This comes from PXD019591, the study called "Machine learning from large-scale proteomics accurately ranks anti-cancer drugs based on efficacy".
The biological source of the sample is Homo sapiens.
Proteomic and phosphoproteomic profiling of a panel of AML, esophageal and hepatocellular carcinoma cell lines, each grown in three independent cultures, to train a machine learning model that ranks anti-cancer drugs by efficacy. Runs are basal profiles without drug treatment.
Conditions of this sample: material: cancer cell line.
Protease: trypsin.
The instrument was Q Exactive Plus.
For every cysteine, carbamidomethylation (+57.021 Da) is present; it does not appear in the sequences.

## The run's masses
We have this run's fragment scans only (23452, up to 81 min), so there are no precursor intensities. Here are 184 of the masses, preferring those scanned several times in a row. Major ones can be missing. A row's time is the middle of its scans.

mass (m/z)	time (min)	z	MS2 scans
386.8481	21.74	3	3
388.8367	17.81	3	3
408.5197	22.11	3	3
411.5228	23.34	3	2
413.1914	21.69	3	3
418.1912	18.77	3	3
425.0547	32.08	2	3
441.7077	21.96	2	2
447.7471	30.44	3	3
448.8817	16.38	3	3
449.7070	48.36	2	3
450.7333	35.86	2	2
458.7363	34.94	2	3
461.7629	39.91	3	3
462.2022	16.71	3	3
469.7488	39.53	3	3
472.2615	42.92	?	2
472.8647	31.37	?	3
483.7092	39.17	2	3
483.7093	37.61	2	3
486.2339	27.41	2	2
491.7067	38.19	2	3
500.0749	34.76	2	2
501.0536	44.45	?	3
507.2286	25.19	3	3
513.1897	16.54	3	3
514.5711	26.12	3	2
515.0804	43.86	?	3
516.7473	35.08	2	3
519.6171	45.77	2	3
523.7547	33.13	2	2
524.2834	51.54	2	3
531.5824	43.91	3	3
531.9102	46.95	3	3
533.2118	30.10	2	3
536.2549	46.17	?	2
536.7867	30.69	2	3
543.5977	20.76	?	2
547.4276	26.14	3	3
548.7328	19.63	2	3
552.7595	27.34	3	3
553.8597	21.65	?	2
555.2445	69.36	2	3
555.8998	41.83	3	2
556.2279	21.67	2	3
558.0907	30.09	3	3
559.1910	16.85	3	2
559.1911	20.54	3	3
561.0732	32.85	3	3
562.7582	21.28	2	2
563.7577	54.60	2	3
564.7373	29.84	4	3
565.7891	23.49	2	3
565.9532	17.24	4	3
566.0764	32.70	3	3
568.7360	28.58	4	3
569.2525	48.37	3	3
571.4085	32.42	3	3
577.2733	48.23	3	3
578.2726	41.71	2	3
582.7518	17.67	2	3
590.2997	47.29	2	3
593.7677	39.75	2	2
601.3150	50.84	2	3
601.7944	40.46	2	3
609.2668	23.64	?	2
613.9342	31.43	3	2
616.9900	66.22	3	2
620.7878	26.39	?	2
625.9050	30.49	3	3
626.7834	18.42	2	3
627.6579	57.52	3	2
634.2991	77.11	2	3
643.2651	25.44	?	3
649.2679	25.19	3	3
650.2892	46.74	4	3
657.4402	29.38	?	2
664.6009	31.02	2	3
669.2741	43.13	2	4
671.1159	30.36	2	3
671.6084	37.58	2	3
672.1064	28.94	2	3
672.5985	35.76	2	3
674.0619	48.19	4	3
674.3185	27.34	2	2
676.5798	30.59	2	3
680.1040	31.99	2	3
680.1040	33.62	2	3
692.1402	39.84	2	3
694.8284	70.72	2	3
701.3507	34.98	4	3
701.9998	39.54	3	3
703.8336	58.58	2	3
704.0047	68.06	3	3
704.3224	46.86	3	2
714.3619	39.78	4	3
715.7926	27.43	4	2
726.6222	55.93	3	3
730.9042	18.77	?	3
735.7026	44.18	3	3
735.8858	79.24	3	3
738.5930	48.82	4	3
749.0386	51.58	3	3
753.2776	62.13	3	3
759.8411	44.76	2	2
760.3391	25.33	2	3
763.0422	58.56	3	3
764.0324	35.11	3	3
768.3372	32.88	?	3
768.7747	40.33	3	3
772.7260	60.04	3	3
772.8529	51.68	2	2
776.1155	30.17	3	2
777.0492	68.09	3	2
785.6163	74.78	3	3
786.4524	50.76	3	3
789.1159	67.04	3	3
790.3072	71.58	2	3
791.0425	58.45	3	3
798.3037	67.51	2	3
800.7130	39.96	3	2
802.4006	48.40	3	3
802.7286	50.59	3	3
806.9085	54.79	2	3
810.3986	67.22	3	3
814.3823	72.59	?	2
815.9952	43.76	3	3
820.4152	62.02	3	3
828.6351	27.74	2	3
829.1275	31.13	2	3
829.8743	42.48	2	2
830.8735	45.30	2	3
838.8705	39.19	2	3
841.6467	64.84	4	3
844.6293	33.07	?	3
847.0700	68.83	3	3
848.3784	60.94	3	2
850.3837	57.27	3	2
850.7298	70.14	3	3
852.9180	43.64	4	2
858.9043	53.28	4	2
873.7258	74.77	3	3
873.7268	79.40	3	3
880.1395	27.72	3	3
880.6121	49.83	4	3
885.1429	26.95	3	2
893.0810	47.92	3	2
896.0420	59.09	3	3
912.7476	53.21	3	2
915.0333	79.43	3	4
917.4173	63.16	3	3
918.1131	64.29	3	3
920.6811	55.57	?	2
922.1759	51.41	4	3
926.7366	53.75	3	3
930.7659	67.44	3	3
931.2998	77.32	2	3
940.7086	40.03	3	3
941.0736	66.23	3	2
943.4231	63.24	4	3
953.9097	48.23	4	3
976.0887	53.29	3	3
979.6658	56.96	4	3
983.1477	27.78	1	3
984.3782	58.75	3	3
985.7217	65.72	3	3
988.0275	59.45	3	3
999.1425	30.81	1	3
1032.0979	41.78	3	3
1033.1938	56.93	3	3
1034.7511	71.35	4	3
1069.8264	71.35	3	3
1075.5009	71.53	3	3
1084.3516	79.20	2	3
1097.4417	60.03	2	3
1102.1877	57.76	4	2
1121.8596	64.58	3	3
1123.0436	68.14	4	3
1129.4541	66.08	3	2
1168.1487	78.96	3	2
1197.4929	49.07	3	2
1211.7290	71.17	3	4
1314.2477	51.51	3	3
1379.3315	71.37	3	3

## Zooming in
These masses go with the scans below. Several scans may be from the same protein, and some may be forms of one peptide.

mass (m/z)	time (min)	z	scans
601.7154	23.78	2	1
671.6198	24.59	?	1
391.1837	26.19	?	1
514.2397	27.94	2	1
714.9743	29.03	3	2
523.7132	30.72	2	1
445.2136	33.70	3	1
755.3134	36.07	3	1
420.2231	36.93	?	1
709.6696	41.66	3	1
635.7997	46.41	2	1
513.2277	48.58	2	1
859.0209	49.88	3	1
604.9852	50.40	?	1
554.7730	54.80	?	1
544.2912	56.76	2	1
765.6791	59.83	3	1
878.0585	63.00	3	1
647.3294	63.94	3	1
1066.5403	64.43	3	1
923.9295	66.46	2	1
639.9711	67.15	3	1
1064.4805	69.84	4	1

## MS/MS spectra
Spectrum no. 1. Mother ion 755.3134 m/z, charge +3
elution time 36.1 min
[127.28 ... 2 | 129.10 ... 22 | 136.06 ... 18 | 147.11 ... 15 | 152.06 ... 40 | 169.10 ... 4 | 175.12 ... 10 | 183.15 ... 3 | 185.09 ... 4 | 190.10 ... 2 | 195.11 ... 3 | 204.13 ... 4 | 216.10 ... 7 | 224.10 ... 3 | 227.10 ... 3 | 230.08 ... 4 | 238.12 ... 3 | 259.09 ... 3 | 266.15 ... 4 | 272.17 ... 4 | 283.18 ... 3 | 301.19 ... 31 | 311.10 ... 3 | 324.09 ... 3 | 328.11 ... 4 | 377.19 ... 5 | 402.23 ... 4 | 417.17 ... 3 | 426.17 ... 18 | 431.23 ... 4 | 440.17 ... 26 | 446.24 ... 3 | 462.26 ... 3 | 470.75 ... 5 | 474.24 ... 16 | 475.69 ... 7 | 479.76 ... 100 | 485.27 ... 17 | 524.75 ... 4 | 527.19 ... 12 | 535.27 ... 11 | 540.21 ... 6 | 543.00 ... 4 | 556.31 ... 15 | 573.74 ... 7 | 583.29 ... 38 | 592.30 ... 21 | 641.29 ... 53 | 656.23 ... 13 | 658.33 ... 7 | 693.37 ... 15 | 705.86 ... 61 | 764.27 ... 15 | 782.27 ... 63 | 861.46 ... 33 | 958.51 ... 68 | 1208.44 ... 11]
Candidate peptides:
  (+42.01)-MDHTEGS(+79.97)PAEEPPAHAPSPGK, 99%
Peak assignments: y(10)++ (479.76) | y(10) (958.51) | b(7)-H3PO4 (782.27) | y(9) (861.46) | y(3) (301.19) | b(8)-H3PO4++ (440.17) | y(1)-H2O (129.10) | y(5) (485.27) | int(PPAHA) (474.24) | y(1) (147.11) | y(6) (556.31) | y(7) (693.37) | b(5) (656.23) | b(4) (527.19) | y(11)-H2O++ (535.27) | b(9)-H3PO4++ (475.69) | b(10)-H3PO4++ (540.21) | int(PAHA) (377.19) | y(10)-H2O++ (470.75) | int(PS) (185.09) | y(2) (204.13) | int(PA) (169.10) | int(PPA) (266.15) | y(9)++ (431.23) | y(3)-H2O (283.18) | int(EE) (259.09) | int(EP) (227.10) | int(PP) (195.11)

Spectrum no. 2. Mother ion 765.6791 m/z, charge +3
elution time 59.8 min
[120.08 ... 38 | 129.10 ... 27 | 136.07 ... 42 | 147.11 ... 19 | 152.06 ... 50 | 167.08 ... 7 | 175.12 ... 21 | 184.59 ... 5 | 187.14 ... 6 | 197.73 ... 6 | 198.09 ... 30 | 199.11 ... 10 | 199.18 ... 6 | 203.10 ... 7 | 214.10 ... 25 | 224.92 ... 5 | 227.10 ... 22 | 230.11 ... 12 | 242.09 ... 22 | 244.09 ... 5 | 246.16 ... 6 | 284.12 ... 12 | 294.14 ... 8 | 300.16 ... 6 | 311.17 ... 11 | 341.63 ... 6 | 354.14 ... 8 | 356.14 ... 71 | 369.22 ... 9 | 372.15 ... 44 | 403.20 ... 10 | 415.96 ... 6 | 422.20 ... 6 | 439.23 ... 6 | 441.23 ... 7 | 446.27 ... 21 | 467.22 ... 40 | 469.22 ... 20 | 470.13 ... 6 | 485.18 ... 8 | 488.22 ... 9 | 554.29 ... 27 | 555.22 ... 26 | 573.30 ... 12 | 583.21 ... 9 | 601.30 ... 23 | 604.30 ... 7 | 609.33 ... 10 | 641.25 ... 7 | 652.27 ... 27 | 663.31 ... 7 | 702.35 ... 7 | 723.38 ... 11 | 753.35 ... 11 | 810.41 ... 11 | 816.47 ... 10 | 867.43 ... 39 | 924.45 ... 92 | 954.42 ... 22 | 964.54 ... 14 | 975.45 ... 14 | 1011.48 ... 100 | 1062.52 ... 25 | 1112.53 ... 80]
Candidate peptides:
  S(+79.97)SSQIPEGFGLTSGGSNYSLAR, 50%
  SSS(+79.97)QIPEGFGLTSGGSNYSLAR, 25%
  SS(+79.97)SQIPEGFGLTSGGSNYSLAR, 20%
Peak assignments, assuming the first: y(10) (1011.48) | y(9) (924.45) | y(11) (1112.53) | b(4)-H3PO4 (372.15) | y(8) (867.43) | immonium F (120.08) | a(5) (555.22) | int(PEGFGL) (601.30) | y(4) (446.27) | y(1) (175.12) | int(PEG) (284.12) | y(7) (810.41) | y(6) (723.38) | y(5) (609.33) | b(5) (583.21) | y(12)-H2O++ (604.30) | b(4) (470.13) | y(2) (246.16) | b(3)-H3PO4 (244.09)

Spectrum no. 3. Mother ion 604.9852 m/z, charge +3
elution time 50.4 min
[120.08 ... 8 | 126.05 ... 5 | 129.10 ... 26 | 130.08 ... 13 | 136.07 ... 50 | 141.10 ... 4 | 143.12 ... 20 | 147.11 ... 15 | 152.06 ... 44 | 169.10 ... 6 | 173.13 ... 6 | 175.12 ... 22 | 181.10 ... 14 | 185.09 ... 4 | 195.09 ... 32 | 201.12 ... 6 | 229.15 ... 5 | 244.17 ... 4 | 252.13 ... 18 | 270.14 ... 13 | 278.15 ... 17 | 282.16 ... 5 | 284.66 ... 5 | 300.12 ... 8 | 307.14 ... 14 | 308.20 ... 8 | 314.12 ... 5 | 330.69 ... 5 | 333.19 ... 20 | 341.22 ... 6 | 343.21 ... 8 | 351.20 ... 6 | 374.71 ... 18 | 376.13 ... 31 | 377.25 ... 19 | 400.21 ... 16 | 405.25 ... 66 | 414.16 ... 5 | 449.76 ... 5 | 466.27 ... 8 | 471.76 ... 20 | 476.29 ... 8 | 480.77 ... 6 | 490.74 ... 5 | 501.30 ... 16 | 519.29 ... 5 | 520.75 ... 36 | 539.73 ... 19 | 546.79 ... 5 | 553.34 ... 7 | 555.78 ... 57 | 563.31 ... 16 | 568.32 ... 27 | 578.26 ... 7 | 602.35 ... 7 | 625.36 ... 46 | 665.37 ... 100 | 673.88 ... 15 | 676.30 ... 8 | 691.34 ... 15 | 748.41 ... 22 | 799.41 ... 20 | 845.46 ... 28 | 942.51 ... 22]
Candidate peptides:
  APTVPPPLPPT(+79.97)PPQPAR, 99%
Peak assignments: y(6) (665.37) | int(PPPL) (405.25) | y(12)-H3PO4++ (625.36) | y(9)++ (520.75) | int(PPT(+79.97)) (376.13) | y(8)-H3PO4 (845.46) | y(5) (568.32) | y(1) (175.12) | y(9)-H3PO4 (942.51) | y(7)-H3PO4 (748.41) | y(9)-H3PO4++ (471.76) | y(6)++ (333.19) | y(7)-H3PO4++ (374.71) | b(3)-H2O (252.13) | b(6) (563.31) | y(13)-H3PO4++ (673.88) | b(3) (270.14) | int(PPL) (308.20) | y(3) (343.21) | b(5) (466.27) | b(4)-H2O (351.20) | int(TV) (201.12) | b(2) (169.10) | int(TV-CO) (173.13) | y(5)++ (284.66) | a(2) (141.10)

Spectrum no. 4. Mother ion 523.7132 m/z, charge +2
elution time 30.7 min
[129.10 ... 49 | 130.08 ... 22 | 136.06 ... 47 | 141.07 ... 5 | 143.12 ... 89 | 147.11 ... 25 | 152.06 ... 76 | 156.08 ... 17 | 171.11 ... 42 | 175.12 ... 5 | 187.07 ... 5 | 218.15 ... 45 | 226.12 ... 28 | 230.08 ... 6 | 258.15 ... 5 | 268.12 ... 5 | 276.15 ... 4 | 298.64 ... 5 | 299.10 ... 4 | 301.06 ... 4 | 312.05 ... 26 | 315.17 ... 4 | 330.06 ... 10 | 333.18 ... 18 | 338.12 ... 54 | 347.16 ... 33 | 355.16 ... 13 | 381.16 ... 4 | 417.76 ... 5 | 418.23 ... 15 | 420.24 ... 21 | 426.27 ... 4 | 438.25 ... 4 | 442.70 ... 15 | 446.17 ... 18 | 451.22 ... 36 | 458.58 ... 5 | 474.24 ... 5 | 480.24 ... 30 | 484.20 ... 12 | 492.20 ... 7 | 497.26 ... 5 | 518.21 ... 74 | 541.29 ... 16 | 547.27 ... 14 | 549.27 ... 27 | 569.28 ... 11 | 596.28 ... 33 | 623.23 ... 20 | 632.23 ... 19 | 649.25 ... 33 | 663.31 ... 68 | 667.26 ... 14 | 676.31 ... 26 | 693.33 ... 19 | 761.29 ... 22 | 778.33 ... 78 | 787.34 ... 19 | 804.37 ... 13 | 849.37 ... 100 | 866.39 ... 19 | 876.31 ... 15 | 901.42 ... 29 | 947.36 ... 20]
Candidate peptides:
  VADNS(+79.97)FDAK, 99%
Peak assignments: y(8)-H3PO4 (849.37) | a(2) (143.12) | y(7)-H3PO4 (778.33) | y(6)-H3PO4 (663.31) | y(1)-H2O (129.10) | y(2) (218.15) | b(2) (171.11) | y(4) (480.24) | y(5)-H3PO4 (549.27) | y(1) (147.11) | y(6) (761.29) | y(1)-NH3 (130.08) | y(8) (947.36) | y(3) (333.18) | y(7) (876.31) | int(DN) (230.08) | a(3) (258.15) | int(AD) (187.07) | b(3)-H2O (268.12) | y(3)-H2O (315.17)

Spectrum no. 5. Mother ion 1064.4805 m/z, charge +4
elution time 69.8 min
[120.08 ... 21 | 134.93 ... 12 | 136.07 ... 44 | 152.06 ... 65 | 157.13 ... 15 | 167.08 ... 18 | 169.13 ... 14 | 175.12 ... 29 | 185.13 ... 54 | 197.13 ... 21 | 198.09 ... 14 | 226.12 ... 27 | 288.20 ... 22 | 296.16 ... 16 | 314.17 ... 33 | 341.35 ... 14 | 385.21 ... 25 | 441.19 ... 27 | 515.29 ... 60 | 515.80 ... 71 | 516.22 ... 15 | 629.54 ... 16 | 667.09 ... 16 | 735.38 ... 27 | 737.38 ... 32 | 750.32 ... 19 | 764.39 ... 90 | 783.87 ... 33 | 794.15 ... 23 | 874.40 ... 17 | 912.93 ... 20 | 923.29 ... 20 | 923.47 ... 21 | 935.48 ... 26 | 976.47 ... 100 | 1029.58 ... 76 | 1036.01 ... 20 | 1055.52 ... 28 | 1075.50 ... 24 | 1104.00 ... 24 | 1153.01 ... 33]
Candidate peptides:
  LAEAPSPAPTPS(+79.97)PTPVEDLGPQTSTS(+79.97)PGRLS(+79.97)PDFAEELR, 35%
  LAEAPSPAPTPSPT(+79.97)PVEDLGPQTSTS(+79.97)PGRLS(+79.97)PDFAEELR, 20%
  LAEAPSPAPTPS(+79.97)PTPVEDLGPQTS(+79.97)TSPGRLS(+79.97)PDFAEELR, 5%
  LAEAPSPAPTPS(+79.97)PTPVEDLGPQTST(+79.97)SPGRLS(+79.97)PDFAEELR, 5%
Peak assignments, assuming the first: y(8) (976.47) | y(6) (764.39) | b(2) (185.13) | b(3) (314.17) | y(20)++ (1153.01) | y(13)++ (783.87) | b(8) (737.38) | y(1) (175.12) | int(PVED) (441.19) | int(PQ) (226.12) | b(10) (935.48) | b(4) (385.21) | y(19)-H3PO4++ (1075.50) | y(20)-H3PO4++ (1104.00) | y(2) (288.20) | int(PV) (197.13) | immonium F (120.08) | b(3)-H2O (296.16) | a(2) (157.13) | int(PV-CO) (169.13)

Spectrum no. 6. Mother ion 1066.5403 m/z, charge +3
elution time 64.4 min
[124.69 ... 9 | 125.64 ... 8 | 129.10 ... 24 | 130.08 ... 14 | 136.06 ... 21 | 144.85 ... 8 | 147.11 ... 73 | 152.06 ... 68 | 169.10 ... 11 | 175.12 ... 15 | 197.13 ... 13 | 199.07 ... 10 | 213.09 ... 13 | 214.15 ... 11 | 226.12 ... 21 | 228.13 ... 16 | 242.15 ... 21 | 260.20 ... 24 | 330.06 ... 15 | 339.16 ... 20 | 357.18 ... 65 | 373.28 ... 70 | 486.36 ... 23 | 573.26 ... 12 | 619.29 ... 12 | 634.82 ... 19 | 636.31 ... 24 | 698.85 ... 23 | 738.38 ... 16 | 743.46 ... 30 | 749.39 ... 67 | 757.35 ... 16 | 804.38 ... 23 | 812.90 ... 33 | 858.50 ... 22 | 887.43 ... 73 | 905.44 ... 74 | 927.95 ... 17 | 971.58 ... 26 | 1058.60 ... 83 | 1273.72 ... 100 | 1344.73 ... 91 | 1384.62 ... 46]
Candidate peptides:
  LQEQHLSS(+79.97)PQGVQLDIASQSLDQEILLK, 85%
  LQEQHLS(+79.97)SPQGVQLDIASQSLDQEILLK, 15%
Peak assignments, assuming the first: y(12) (1344.73) | y(9) (1058.60) | b(8)-H3PO4 (905.44) | y(1) (147.11) | y(3) (373.28) | b(6) (749.39) | int(QLD) (357.18) | b(12) (1384.62) | y(6) (743.46) | y(8) (971.58) | y(2) (260.20) | b(5) (636.31) | y(1)-H2O (129.10) | b(14)-H2O++ (804.38) | y(4) (486.36) | y(7) (858.50) | int(PQ) (226.12) | b(2) (242.15) | int(VQ) (228.13) | y(1)-NH3 (130.08) | b(5)-NH3 (619.29) | a(2) (214.15)

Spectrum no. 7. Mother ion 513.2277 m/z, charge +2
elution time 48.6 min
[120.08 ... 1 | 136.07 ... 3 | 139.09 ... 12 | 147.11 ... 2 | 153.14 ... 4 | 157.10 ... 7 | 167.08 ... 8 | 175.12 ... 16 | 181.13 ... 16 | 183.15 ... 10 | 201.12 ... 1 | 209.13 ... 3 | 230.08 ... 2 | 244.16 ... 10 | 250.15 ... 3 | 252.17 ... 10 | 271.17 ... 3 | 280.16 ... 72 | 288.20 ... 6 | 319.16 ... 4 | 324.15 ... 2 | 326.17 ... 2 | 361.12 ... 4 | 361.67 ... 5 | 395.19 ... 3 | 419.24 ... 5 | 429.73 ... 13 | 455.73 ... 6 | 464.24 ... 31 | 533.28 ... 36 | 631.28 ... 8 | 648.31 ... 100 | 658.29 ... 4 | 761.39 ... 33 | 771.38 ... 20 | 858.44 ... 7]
Candidate peptides:
  S(+79.97)PLDNMIR, 99%
Peak assignments: y(5) (648.31) | b(3)-H3PO4 (280.16) | y(4) (533.28) | y(6) (761.39) | p-H3PO4++ (464.24) | y(1) (175.12) | y(7)++ (429.73) | b(2)-H3PO4 (167.08) | y(5)-NH3 (631.28) | y(7) (858.44) | y(2) (288.20) | y(3) (419.24) | int(DNM) (361.12) | y(2)-NH3 (271.17) | b(4)-H3PO4 (395.19) | int(PLD) (326.17) | int(DN) (230.08)

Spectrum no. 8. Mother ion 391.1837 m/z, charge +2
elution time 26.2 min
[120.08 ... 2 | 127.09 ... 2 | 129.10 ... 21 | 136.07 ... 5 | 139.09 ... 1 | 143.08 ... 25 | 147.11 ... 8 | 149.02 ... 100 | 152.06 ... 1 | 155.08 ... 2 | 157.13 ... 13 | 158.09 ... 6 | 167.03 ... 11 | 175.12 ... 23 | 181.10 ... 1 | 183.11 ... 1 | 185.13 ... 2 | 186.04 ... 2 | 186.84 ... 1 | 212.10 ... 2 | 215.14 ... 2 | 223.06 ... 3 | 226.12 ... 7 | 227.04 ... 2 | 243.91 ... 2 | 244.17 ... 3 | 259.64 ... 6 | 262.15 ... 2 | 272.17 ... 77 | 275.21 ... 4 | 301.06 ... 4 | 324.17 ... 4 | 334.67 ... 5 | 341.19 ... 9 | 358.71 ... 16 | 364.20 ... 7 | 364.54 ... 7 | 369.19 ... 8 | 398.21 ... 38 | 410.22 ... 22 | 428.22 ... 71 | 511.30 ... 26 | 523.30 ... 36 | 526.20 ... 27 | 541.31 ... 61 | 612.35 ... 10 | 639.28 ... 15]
Candidate peptides:
  AALSS(+79.97)PR, 95%
Peak assignments: y(2) (272.17) | y(4)-H3PO4 (428.22) | y(5)-H3PO4 (541.31) | y(4) (526.20) | b(2) (143.08) | y(1) (175.12) | y(5) (639.28) | int(AL-CO) (157.13) | y(6)-H3PO4 (612.35) | y(3)-H3PO4 (341.19) | y(1)-NH3 (158.09) | int(AL) (185.13)

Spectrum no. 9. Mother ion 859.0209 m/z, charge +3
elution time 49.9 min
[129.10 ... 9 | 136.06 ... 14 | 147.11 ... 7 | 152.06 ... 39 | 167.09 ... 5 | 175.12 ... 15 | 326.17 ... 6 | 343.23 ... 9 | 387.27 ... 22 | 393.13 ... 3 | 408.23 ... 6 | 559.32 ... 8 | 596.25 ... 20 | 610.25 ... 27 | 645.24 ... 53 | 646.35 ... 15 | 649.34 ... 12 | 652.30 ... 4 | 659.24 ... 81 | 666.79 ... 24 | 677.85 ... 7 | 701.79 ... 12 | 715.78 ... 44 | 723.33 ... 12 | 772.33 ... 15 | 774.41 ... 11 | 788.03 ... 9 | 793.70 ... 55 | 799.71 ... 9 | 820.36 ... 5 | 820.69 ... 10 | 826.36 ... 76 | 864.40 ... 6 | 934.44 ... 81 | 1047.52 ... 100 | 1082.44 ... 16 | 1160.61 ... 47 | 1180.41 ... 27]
Candidate peptides:
  S(+79.97)RS(+79.97)IEDDEEGHLICQSGDVLR, 99%
Peak assignments: y(9) (1047.52) | b(11)-H3PO4++ (659.24) | y(8) (934.44) | p-H3PO4+++ (826.36) | y(10) (1160.61) | b(12)-H3PO4++ (715.78) | b(10)-H3PO4 (1180.41) | y(3) (387.27) | b(13)-H3PO4++ (772.33) | y(6) (646.35) | y(1) (175.12) | y(11)++ (649.34) | y(7) (774.41) | y(5) (559.32) | y(12)++ (677.85) | y(15)++ (864.40) | b(3)-H3PO4 (393.13)

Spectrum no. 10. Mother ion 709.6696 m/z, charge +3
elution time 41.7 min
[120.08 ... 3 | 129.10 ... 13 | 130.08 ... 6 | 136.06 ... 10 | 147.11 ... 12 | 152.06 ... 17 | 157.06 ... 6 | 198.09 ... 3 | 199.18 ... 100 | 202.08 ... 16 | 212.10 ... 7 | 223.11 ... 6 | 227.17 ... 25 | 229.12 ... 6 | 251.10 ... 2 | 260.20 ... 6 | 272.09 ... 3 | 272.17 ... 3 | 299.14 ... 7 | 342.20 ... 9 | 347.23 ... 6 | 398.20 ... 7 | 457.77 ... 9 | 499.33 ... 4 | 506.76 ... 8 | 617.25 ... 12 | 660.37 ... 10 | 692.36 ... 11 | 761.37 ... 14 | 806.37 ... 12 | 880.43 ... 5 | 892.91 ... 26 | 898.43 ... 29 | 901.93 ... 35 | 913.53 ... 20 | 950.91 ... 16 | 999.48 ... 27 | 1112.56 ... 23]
Candidate peptides:
  LIDSSGSASVLTHS(+79.97)SSGNSLK, 75%
  LIDSSGSASVLTHSS(+79.97)SGNSLK, 10%
  LIDSSGSASVLTHSSS(+79.97)GNSLK, 10%
Peak assignments, assuming the first: a(2) (199.18) | y(19)-H3PO4++ (901.93) | y(9)-H3PO4 (898.43) | y(10)-H3PO4 (999.48) | b(2) (227.17) | y(11)-H3PO4 (1112.56) | y(19)++ (950.91) | int(NS) (202.08) | y(8)-H3PO4 (761.37) | y(1)-H2O (129.10) | y(16)++ (806.37) | y(1) (147.11) | y(7) (692.36) | b(3) (342.20) | y(3) (347.23) | int(ID) (229.12) | y(2) (260.20) | y(1)-NH3 (130.08)

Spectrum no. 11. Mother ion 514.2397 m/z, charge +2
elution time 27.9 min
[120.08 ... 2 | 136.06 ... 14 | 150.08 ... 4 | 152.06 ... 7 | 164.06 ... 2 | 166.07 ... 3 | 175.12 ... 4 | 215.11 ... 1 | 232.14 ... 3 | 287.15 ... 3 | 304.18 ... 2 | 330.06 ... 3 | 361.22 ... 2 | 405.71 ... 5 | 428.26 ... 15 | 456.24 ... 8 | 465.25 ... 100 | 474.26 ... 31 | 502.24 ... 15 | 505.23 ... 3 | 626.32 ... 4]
Candidate peptides:
  FRES(+79.97)PVGR, 99%
Peak assignments: p-H3PO4++ (465.25) | y(4) (428.26) | b(4)-H3PO4 (502.24) | y(1) (175.12) | y(6)-H3PO4 (626.32) | b(2)-NH3 (287.15) | y(2) (232.14) | p-H2O++ (505.23) | immonium F (120.08) | b(2) (304.18) | y(2)-NH3 (215.11)

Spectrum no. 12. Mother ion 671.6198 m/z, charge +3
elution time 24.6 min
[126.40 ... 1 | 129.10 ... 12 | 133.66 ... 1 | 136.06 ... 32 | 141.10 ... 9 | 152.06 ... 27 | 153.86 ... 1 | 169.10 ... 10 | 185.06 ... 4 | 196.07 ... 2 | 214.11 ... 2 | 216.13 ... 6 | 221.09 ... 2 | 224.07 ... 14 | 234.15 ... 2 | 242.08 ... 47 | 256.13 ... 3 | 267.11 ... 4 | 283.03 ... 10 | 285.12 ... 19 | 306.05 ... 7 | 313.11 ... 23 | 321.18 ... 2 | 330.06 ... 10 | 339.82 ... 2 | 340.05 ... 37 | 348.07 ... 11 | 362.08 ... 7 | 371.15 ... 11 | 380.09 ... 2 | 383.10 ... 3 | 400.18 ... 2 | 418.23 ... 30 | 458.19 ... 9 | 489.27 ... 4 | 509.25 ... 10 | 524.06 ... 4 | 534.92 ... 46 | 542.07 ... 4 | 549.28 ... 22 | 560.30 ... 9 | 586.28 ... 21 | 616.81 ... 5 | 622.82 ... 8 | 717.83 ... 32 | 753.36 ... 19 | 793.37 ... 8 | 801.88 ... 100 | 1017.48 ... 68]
Candidate peptides:
  S(+79.97)DGAPASDSKPGSSEAAPSSK, 99%
Peak assignments: y(17)++ (801.88) | y(11) (1017.48) | b(3)-H3PO4 (242.08) | b(3) (340.05) | y(15)++ (717.83) | y(4) (418.23) | b(4)-H3PO4 (313.11) | int(PASDSK) (586.28) | y(16)++ (753.36) | y(1)-H2O (129.10) | int(PASD) (371.15) | int(AP) (169.10) | b(2) (283.03) | y(11)++ (509.25) | int(PASDS) (458.19) | int(AP-CO) (141.10) | y(6) (560.30) | y(17)-NH3++ (793.37) | y(2)-H2O (216.13) | y(13)++ (616.81) | y(5) (489.27) | b(2)-H3PO4 (185.06) | int(PAS) (256.13) | y(3) (321.18) | y(2) (234.15)

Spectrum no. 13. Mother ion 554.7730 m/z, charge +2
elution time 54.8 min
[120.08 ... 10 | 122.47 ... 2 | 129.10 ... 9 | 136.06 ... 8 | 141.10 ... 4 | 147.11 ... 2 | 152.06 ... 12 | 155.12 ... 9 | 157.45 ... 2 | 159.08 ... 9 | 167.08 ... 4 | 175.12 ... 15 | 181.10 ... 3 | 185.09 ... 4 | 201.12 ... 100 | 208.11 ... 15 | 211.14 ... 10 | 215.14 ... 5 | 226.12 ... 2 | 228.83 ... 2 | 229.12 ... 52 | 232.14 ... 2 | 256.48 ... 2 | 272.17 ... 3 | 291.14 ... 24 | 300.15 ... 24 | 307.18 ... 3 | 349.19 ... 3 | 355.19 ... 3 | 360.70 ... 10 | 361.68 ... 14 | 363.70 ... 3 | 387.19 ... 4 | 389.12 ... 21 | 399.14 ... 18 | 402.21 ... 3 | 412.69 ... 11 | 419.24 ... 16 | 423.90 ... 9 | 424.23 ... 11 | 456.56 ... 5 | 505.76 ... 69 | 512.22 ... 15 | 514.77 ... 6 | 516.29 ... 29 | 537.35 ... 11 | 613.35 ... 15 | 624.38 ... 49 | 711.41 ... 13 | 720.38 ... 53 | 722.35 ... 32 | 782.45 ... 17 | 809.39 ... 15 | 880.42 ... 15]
Candidate peptides:
  DLASPLIGRS(+79.97), 99%
Peak assignments: a(2) (201.12) | b(2) (229.12) | y(6)-H3PO4 (624.38) | y(6) (722.35) | b(3) (300.15) | y(3) (399.14) | y(8)-H3PO4 (782.45) | y(4) (512.22) | y(8) (880.42) | y(7) (809.39) | y(6)++ (361.68) | y(7)-H3PO4 (711.41) | int(PLIGR) (537.35) | int(PL) (211.14) | int(AS) (159.08) | b(4) (387.19) | int(SP) (185.09) | int(SP-H2O) (167.08)

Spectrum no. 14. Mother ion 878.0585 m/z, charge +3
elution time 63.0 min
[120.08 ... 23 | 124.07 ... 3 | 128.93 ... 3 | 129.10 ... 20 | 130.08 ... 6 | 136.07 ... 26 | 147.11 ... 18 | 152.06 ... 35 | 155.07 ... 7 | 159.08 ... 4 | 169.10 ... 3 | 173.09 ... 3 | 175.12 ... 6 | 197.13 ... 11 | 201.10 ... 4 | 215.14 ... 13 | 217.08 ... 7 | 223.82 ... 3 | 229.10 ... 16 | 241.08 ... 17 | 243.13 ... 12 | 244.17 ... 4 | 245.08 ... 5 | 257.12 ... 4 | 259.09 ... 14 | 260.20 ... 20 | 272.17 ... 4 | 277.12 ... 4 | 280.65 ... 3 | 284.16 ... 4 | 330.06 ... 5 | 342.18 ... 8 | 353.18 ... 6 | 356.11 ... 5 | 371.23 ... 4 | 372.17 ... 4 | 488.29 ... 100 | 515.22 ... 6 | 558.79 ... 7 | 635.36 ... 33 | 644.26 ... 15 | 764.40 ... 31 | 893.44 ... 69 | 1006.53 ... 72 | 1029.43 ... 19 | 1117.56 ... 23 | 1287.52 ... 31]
Candidate peptides:
  KELS(+79.97)EESEDEELQLEEFPMLK, 50%
  KELSEES(+79.97)EDEELQLEEFPMLK, 45%
Peak assignments, assuming the first: y(4) (488.29) | y(8) (1006.53) | y(7) (893.44) | y(5) (635.36) | b(11)-H3PO4 (1287.52) | y(6) (764.40) | y(9)-NH3 (1117.56) | immonium F (120.08) | y(2) (260.20) | y(1)-H2O (129.10) | b(9)-H3PO4 (1029.43) | y(1) (147.11) | int(EE-H2O) (241.08) | int(PM) (229.10) | b(11)-H3PO4++ (644.26) | int(EE) (259.09) | int(EL-CO) (215.14) | int(EL) (243.13) | int(PML) (342.18) | y(9)-H2O++ (558.79) | int(ES) (217.08) | y(1)-NH3 (130.08) | b(9)-H3PO4++ (515.22) | int(ED) (245.08) | b(3) (371.23) | int(EF) (277.12) | int(EEL) (372.17) | int(PM-CO) (201.10)

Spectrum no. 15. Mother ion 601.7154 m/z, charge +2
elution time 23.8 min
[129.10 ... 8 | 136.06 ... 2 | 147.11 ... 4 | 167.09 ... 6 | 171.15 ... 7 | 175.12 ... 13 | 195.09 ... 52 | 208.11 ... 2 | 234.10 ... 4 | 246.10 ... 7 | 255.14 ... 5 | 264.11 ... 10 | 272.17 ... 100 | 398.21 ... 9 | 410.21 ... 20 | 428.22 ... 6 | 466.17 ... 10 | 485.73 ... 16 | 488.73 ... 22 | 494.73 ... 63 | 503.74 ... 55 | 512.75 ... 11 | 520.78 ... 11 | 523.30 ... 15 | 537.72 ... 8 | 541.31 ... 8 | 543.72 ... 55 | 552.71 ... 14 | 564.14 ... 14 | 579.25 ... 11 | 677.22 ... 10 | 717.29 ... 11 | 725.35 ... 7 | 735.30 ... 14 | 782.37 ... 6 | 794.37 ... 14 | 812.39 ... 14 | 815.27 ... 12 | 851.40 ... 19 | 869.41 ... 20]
Candidate peptides:
  HGS(+79.97)SDISS(+79.97)PR, 65%
  HGSS(+79.97)DISS(+79.97)PR, 20%
  HGS(+79.97)SDIS(+79.97)SPR, 5%
Peak assignments, assuming the first: y(2) (272.17) | b(2) (195.09) | b(5) (564.14) | y(1) (175.12) | b(6)-H3PO4 (579.25) | b(5)-H3PO4 (466.17) | b(6) (677.22) | b(3)-H3PO4 (264.11) | y(5)-H3PO4 (541.31) | a(2) (167.09) | y(4)-H3PO4 (428.22) | y(2)-NH3 (255.14)

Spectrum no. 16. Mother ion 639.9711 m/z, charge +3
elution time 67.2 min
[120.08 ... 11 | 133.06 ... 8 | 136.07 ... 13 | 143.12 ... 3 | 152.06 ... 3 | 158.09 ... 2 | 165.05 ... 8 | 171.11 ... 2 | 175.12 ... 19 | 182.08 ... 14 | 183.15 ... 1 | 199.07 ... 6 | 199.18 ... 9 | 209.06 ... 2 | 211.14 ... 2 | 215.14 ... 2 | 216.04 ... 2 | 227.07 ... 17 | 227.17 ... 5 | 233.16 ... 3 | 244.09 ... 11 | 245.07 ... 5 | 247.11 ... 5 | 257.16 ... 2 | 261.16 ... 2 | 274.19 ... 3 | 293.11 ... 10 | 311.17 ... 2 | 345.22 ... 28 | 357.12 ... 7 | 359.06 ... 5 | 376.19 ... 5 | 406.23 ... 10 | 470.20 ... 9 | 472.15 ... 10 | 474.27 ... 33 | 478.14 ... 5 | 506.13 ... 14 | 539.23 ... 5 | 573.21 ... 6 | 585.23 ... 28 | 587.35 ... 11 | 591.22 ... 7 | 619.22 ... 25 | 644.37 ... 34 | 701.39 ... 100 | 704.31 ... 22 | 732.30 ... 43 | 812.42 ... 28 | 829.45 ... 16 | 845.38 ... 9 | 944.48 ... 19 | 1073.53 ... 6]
Candidate peptides:
  LIY(+79.97)DFIEDQGGLEAVR, 99%
Peak assignments: y(7) (701.39) | b(5) (732.30) | y(6) (644.37) | y(4) (474.27) | y(3) (345.22) | b(4) (585.23) | y(8)-NH3 (812.42) | int(IY(+79.97)DF) (619.22) | a(5) (704.31) | y(1) (175.12) | y(9) (944.48) | int(ED-H2O) (227.07) | y(8) (829.45) | int(Y(+79.97)DF) (506.13) | immonium Y (136.07) | immonium F (120.08) | y(5) (587.35) | int(DQ) (244.09) | int(IY(+79.97)D) (472.15) | y(8)-H2O++ (406.23) | a(2) (199.18) | b(6) (845.38) | b(3) (470.20) | int(IY(+79.97)) (357.12) | y(10) (1073.53) | int(DFI) (376.19) | int(Y(+79.97)D) (359.06) | int(ED) (245.07) | b(2) (227.17) | y(2) (274.19) | int(FI-CO) (233.16) | int(GL-CO) (143.12) | int(GL) (171.11) | y(1)-NH3 (158.09) | int(FI) (261.16) | y(2)-NH3 (257.16) | immonium Y(ph) (216.04)

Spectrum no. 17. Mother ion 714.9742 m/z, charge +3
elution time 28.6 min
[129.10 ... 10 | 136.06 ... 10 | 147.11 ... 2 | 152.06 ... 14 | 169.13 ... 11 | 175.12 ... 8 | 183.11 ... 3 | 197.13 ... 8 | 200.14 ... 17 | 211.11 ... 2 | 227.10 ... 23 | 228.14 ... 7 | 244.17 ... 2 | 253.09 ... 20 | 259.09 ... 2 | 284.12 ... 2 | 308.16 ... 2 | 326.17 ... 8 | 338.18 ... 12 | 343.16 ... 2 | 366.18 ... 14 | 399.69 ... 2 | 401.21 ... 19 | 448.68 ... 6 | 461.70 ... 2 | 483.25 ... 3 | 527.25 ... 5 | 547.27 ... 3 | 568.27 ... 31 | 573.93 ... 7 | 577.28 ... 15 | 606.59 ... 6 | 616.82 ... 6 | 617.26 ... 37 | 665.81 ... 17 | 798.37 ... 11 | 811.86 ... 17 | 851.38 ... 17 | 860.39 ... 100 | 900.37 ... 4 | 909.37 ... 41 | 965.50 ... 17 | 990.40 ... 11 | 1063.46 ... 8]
Candidate peptides:
  VPEPPSSHSQGSGPSSGS(+79.97)PER, 80%
Peak assignments: y(18)-H3PO4++ (860.39) | y(18)++ (909.37) | int(PE) (227.10) | y(3) (401.21) | y(17)-H3PO4++ (811.86) | y(8)-H3PO4 (798.37) | a(2) (169.13) | b(3) (326.17) | y(1) (175.12) | b(2) (197.13) | y(8)++ (448.68) | y(18)+++ (606.59) | y(5)-H3PO4 (527.25) | y(18)-H2O++ (900.37) | y(8)-H3PO4++ (399.69) | b(3)-H2O (308.16)

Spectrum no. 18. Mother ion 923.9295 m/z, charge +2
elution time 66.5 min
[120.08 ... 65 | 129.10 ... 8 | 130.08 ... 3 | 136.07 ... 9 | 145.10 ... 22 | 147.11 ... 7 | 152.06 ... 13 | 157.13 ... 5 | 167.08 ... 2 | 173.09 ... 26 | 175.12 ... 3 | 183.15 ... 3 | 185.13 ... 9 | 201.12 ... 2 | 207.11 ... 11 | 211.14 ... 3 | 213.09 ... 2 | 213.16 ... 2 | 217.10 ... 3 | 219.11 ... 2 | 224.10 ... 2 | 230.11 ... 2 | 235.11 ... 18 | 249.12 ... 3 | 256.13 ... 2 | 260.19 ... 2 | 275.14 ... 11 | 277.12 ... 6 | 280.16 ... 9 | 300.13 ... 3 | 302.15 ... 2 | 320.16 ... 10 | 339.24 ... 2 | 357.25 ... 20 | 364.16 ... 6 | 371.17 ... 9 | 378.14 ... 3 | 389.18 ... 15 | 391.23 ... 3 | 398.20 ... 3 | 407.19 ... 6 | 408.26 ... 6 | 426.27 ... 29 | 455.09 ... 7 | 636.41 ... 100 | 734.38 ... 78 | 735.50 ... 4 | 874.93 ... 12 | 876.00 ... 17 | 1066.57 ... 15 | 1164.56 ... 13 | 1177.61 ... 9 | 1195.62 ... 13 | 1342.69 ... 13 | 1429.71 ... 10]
Candidate peptides:
  TAFSFEDDTVPLS(+79.97)PLK, 99%
Peak assignments: y(6)-H3PO4 (636.41) | y(6) (734.38) | immonium F (120.08) | y(4)-H3PO4 (426.27) | b(2) (173.09) | a(2) (145.10) | y(3) (357.25) | int(FS) (235.11) | b(4)-H2O (389.18) | y(10)-H3PO4 (1066.57) | y(12)-H3PO4 (1342.69) | y(10) (1164.56) | y(11)-H3PO4 (1195.62) | p-H3PO4++ (874.93) | int(FS-CO) (207.11) | b(3) (320.16) | y(13)-H3PO4 (1429.71) | y(1)-H2O (129.10) | y(1) (147.11) | b(4) (407.19) | int(FE) (277.12) | int(PLS(+79.97)) (378.14) | int(FS-H2O) (217.10) | int(FE-CO) (249.12) | int(PL-CO) (183.15) | y(1)-NH3 (130.08) | int(PL) (211.14) | int(TV) (201.12) | int(AF) (219.11) | b(3)-H2O (302.15) | y(3)-H2O (339.24) | y(2) (260.19)

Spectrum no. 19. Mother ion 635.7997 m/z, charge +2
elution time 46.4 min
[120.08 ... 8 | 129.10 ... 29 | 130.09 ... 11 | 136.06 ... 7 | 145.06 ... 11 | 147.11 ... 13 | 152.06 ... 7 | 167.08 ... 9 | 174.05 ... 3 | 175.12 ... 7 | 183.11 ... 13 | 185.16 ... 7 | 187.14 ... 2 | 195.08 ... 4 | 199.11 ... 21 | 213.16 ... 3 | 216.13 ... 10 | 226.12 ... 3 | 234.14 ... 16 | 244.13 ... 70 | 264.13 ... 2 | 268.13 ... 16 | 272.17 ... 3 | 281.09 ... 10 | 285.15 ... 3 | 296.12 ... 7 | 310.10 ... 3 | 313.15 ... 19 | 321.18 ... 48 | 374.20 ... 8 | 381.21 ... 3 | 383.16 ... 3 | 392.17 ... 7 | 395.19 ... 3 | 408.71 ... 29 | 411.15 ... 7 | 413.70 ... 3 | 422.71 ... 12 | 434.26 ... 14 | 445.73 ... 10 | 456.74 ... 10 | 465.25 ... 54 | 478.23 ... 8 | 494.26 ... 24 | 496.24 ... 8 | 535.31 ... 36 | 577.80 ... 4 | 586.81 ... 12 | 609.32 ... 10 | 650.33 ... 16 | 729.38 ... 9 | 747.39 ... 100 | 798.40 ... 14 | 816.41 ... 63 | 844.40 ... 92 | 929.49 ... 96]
Candidate peptides:
  SGVLS(+79.97)PDTISSK, 99%
Peak assignments: y(7) (747.39) | y(9)-H3PO4 (929.49) | b(3) (244.13) | y(8)-H3PO4 (816.41) | y(9)-H3PO4++ (465.25) | y(3) (321.18) | y(5) (535.31) | y(1)-H2O (129.10) | y(8)-H3PO4++ (408.71) | y(2) (234.14) | y(6) (650.33) | y(4) (434.26) | y(1) (147.11) | p-H3PO4++ (586.81) | y(1)-NH3 (130.09) | b(2) (145.06) | int(LS(+79.97)) (281.09) | a(3) (216.13) | y(7)-H2O (729.38) | y(7)++ (374.20) | int(VL-CO) (185.16) | b(3)-H2O (226.12) | int(VL) (213.16)

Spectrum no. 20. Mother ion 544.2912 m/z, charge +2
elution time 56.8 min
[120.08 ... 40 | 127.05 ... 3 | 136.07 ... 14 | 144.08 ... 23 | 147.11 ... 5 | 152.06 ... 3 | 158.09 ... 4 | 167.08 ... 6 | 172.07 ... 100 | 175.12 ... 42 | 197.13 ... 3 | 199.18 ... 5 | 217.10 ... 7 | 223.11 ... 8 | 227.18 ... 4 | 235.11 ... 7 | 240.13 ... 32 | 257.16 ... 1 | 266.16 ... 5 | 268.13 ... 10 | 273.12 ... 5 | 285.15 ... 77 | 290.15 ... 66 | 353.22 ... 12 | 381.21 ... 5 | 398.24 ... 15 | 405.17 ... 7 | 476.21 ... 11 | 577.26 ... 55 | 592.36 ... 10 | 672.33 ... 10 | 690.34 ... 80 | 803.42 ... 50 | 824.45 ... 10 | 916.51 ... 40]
Candidate peptides:
  (+43.01)-QLLLTADDR, 85%
Peak assignments: b(1) (172.07) | y(6) (690.34) | b(2) (285.15) | y(2) (290.15) | y(5) (577.26) | y(7) (803.42) | y(1) (175.12) | y(8) (916.51) | a(1) (144.08) | b(3) (398.24) | y(4) (476.21) | b(2)-NH3 (268.13) | y(6)-H2O (672.33) | y(3) (405.17) | b(3)-NH3 (381.21) | int(LL-CO) (199.18) | y(2)-NH3 (273.12) | int(LL) (227.18) | y(1)-NH3 (158.09) | a(2) (257.16)

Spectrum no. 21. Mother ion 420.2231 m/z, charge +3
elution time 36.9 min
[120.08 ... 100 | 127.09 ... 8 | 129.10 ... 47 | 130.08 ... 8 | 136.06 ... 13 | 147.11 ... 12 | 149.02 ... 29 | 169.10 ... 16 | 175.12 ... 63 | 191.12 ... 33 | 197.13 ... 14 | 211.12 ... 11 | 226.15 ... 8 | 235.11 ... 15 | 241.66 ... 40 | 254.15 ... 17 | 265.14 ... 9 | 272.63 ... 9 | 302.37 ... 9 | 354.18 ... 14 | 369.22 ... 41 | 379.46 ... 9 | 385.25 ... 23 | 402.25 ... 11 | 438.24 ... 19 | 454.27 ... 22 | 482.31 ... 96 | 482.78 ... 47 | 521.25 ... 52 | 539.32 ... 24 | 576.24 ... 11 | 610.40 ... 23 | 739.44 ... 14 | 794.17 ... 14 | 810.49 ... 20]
Candidate peptides:
  T(+79.97)LGPAEKPPLR, 99%
Peak assignments: y(4) (482.31) | y(1) (175.12) | y(9)++ (482.78) | y(4)++ (241.66) | y(10)++ (539.32) | y(3) (385.25) | y(5) (610.40) | y(8)++ (454.27) | y(7) (810.49) | b(3)-H3PO4 (254.15) | int(PA) (169.10) | b(2)-H3PO4 (197.13) | y(6) (739.44) | int(KP) (226.15)

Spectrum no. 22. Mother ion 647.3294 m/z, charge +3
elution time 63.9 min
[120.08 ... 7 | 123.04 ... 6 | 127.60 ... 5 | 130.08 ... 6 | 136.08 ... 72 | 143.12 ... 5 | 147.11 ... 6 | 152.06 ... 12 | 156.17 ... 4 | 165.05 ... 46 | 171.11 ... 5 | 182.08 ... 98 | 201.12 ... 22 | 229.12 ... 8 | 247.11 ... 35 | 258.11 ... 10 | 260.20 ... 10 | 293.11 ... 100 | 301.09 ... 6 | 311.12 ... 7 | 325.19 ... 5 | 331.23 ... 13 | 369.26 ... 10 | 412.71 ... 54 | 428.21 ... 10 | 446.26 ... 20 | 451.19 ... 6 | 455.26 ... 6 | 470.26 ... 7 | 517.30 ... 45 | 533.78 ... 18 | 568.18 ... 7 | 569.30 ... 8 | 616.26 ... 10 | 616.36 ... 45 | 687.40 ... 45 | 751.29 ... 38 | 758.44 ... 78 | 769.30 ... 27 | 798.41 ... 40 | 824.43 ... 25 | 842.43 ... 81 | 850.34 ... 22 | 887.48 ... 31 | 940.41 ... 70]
Candidate peptides:
  RVLS(+79.97)TSTDLEAAVADALK, 45%
  RVLSTS(+79.97)TDLEAAVADALK, 30%
  RVLST(+79.97)STDLEAAVADALK, 20%
  RVLSTST(+79.97)DLEAAVADALK, 5%
Peak assignments, assuming the first: b(8)-H3PO4 (842.43) | y(8) (758.44) | b(8) (940.41) | y(5) (517.30) | y(7) (687.40) | y(6) (616.36) | y(9) (887.48) | y(4) (446.26) | y(3) (331.23) | b(3) (369.26) | int(ADA) (258.11) | y(2) (260.20) | b(2)-NH3++ (120.08) | y(1) (147.11) | y(1)-NH3 (130.08)

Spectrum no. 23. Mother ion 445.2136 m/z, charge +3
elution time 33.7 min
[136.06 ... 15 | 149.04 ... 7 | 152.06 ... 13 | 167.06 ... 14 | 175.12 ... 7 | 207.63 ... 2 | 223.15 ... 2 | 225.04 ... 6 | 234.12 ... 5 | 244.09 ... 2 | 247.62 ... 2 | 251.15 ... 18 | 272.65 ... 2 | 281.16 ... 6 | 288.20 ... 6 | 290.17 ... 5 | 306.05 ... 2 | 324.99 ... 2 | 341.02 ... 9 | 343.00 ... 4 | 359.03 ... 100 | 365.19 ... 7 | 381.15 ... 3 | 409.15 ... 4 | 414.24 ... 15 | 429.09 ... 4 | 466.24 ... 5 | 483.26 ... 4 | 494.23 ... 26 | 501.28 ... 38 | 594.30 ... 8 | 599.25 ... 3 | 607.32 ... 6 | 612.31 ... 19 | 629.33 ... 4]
Candidate peptides:
  LHNELQSGS(+79.97)LR, 95%
  LHNELQS(+79.97)GSLR, 5%
Peak assignments, assuming the first: y(5)-H3PO4 (501.28) | b(4) (494.23) | b(2) (251.15) | y(4)-H3PO4 (414.24) | b(3) (365.19) | y(1) (175.12) | b(5) (607.32) | y(2) (288.20) | a(4) (466.24) | y(6)-H3PO4 (629.33) | y(5) (599.25) | int(HNE) (381.15) | y(4)-H3PO4++ (207.63) | b(4)++ (247.62) | a(2) (223.15)

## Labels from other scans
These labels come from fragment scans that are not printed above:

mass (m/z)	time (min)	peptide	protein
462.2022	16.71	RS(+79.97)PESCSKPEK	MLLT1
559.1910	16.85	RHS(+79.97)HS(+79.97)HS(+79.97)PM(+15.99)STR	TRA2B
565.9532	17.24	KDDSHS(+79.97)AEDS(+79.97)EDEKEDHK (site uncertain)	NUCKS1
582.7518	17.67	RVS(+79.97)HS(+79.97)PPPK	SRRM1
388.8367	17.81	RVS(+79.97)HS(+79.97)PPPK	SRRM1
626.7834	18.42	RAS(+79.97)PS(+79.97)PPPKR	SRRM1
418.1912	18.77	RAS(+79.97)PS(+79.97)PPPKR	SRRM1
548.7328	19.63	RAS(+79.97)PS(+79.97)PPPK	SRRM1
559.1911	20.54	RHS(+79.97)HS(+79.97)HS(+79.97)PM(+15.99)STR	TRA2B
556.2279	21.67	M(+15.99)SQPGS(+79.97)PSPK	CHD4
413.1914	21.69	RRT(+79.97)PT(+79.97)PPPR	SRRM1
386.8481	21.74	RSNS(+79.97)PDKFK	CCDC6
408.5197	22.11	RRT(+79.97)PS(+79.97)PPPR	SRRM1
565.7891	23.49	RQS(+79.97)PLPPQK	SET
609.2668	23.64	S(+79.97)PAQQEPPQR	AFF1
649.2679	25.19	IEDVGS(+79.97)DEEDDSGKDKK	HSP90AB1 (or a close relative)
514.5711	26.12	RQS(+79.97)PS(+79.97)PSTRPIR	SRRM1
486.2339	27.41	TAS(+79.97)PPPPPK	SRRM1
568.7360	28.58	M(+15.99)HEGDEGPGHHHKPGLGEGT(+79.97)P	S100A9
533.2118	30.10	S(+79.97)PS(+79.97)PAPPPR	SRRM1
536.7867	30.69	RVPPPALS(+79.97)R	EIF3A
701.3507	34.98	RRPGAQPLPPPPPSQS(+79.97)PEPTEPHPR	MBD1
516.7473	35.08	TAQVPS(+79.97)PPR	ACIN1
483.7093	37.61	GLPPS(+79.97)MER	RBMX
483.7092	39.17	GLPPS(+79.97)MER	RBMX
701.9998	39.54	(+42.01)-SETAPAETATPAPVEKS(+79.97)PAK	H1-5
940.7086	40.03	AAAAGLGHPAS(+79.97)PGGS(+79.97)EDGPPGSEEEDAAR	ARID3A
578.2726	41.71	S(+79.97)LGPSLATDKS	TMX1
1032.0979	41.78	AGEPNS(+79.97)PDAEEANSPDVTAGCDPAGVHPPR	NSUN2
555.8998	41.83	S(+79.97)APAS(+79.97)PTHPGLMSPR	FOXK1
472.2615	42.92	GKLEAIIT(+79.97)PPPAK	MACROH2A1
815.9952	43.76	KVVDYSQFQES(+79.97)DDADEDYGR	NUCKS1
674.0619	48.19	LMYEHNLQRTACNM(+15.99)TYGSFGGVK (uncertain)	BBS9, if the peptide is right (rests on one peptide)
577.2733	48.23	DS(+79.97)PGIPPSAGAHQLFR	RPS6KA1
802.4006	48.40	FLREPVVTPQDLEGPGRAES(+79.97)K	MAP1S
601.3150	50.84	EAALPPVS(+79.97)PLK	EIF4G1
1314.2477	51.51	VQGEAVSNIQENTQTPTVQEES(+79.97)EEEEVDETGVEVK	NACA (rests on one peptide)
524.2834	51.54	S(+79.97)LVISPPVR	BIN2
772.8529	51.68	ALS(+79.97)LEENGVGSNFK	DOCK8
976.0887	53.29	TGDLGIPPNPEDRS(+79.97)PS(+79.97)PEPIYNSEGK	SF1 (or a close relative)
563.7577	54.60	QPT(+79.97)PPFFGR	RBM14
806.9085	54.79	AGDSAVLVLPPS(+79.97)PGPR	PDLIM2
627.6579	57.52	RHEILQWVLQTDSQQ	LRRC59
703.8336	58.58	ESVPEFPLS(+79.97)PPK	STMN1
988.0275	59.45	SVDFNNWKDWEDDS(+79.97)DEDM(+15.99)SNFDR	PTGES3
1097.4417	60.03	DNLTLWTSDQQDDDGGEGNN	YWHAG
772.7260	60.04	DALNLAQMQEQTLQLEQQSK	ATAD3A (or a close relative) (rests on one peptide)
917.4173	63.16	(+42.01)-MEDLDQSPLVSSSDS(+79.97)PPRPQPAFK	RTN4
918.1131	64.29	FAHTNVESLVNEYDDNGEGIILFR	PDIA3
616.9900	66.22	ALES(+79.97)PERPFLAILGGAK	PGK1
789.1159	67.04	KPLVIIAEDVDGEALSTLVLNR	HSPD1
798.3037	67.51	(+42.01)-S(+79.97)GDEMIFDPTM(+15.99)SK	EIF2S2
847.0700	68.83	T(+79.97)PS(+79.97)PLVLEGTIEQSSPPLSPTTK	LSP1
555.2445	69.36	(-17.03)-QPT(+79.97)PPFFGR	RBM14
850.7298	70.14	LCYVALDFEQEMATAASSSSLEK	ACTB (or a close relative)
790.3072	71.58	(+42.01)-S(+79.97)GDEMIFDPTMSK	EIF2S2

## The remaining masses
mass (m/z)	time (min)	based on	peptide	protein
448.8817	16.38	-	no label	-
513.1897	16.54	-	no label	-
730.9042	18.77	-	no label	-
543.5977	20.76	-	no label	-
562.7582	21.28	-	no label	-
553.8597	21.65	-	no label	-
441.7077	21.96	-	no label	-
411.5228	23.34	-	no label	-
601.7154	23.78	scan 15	HGS(+79.97)SDISS(+79.97)PR (site uncertain)	BUD13
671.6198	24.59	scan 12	S(+79.97)DGAPASDSKPGSSEAAPSSK	BASP1
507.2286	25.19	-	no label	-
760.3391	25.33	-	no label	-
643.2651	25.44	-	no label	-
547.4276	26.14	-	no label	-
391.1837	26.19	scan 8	AALSS(+79.97)PR	INTS3
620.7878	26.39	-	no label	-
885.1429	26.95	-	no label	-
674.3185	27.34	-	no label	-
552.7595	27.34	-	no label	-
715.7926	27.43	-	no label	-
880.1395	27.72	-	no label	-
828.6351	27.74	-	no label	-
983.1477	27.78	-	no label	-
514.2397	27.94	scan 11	FRES(+79.97)PVGR	PPHLN1
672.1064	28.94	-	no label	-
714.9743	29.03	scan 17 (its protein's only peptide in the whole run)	VPEPPSSHSQGSGPSSGS(+79.97)PER (uncertain)	CNTROB, if the peptide is right (rests on one peptide)
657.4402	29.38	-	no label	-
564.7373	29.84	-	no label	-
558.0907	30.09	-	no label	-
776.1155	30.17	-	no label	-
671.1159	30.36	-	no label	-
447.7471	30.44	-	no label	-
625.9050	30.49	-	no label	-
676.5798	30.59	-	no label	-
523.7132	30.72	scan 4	VADNS(+79.97)FDAK	NOLC1
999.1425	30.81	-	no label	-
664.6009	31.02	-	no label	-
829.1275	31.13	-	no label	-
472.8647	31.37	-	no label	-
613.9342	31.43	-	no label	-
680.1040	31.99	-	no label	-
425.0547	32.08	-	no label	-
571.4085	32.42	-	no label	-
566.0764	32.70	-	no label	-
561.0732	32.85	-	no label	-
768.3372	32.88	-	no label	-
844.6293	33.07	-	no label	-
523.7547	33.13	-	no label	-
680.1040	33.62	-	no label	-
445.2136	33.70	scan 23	LHNELQSGS(+79.97)LR (site uncertain)	RRP12
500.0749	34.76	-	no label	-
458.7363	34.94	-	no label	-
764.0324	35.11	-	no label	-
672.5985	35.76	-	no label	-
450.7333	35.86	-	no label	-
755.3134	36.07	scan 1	(+42.01)-MDHTEGS(+79.97)PAEEPPAHAPSPGK	RBPJ
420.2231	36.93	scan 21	T(+79.97)LGPAEKPPLR	RCSD1
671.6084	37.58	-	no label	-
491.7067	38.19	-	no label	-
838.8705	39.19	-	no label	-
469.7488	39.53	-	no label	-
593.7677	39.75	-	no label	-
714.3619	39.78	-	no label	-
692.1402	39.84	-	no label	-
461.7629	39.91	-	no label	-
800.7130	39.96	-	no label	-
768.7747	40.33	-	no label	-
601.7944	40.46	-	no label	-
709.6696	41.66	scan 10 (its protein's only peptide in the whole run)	LIDSSGSASVLTHS(+79.97)SSGNSLK (site uncertain)	OSBPL9 (rests on one peptide)
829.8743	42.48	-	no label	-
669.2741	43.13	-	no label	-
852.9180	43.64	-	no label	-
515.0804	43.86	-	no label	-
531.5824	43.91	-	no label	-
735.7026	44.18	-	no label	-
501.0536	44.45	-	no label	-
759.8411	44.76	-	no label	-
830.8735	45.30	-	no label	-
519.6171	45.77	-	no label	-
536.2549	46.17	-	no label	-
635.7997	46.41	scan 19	SGVLS(+79.97)PDTISSK	CENPC
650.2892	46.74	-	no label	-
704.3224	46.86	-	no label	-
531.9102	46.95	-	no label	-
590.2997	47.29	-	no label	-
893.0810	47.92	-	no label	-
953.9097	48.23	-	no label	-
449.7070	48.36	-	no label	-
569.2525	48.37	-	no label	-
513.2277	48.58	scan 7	S(+79.97)PLDNMIR	ETV6
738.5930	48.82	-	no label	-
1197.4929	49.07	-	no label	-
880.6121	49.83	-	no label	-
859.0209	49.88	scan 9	S(+79.97)RS(+79.97)IEDDEEGHLICQSGDVLR	CLK4
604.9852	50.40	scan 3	APTVPPPLPPT(+79.97)PPQPAR	SH3BP1
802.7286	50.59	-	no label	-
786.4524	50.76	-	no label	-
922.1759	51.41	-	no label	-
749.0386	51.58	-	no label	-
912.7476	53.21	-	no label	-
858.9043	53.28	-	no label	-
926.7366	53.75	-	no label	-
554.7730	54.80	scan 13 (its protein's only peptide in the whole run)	DLASPLIGRS(+79.97)	CCNB2 (rests on one peptide)
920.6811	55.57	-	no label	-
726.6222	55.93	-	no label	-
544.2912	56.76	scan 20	(+43.01)-QLLLTADDR	ALDOA
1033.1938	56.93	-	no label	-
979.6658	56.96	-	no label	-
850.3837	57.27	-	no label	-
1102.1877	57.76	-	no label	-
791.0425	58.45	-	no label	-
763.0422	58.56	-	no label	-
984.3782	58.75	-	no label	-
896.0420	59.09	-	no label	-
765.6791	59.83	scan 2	S(+79.97)SSQIPEGFGLTSGGSNYSLAR (site uncertain)	WDR7
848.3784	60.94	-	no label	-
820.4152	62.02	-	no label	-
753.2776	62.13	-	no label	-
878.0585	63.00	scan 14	KELS(+79.97)EESEDEELQLEEFPMLK (site uncertain)	DNAJC2
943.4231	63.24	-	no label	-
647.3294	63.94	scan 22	RVLS(+79.97)TSTDLEAAVADALK (site uncertain)	CLASP1
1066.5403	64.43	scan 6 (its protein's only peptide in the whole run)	LQEQHLSS(+79.97)PQGVQLDIASQSLDQEILLK (site uncertain)	BCL2L13 (rests on one peptide)
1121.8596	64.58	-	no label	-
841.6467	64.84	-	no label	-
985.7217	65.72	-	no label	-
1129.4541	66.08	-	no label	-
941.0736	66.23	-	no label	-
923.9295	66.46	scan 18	TAFSFEDDTVPLS(+79.97)PLK	ADD3
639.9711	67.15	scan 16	LIY(+79.97)DFIEDQGGLEAVR	WAS
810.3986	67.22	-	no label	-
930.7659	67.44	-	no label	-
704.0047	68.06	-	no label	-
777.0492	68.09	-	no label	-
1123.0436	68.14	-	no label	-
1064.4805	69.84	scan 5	LAEAPSPAPTPS(+79.97)PTPVEDLGPQTSTS(+79.97)PGRLS(+79.97)PDFAEELR (only a guess)	a variant or close relative of SCRIB, if the peptide is right
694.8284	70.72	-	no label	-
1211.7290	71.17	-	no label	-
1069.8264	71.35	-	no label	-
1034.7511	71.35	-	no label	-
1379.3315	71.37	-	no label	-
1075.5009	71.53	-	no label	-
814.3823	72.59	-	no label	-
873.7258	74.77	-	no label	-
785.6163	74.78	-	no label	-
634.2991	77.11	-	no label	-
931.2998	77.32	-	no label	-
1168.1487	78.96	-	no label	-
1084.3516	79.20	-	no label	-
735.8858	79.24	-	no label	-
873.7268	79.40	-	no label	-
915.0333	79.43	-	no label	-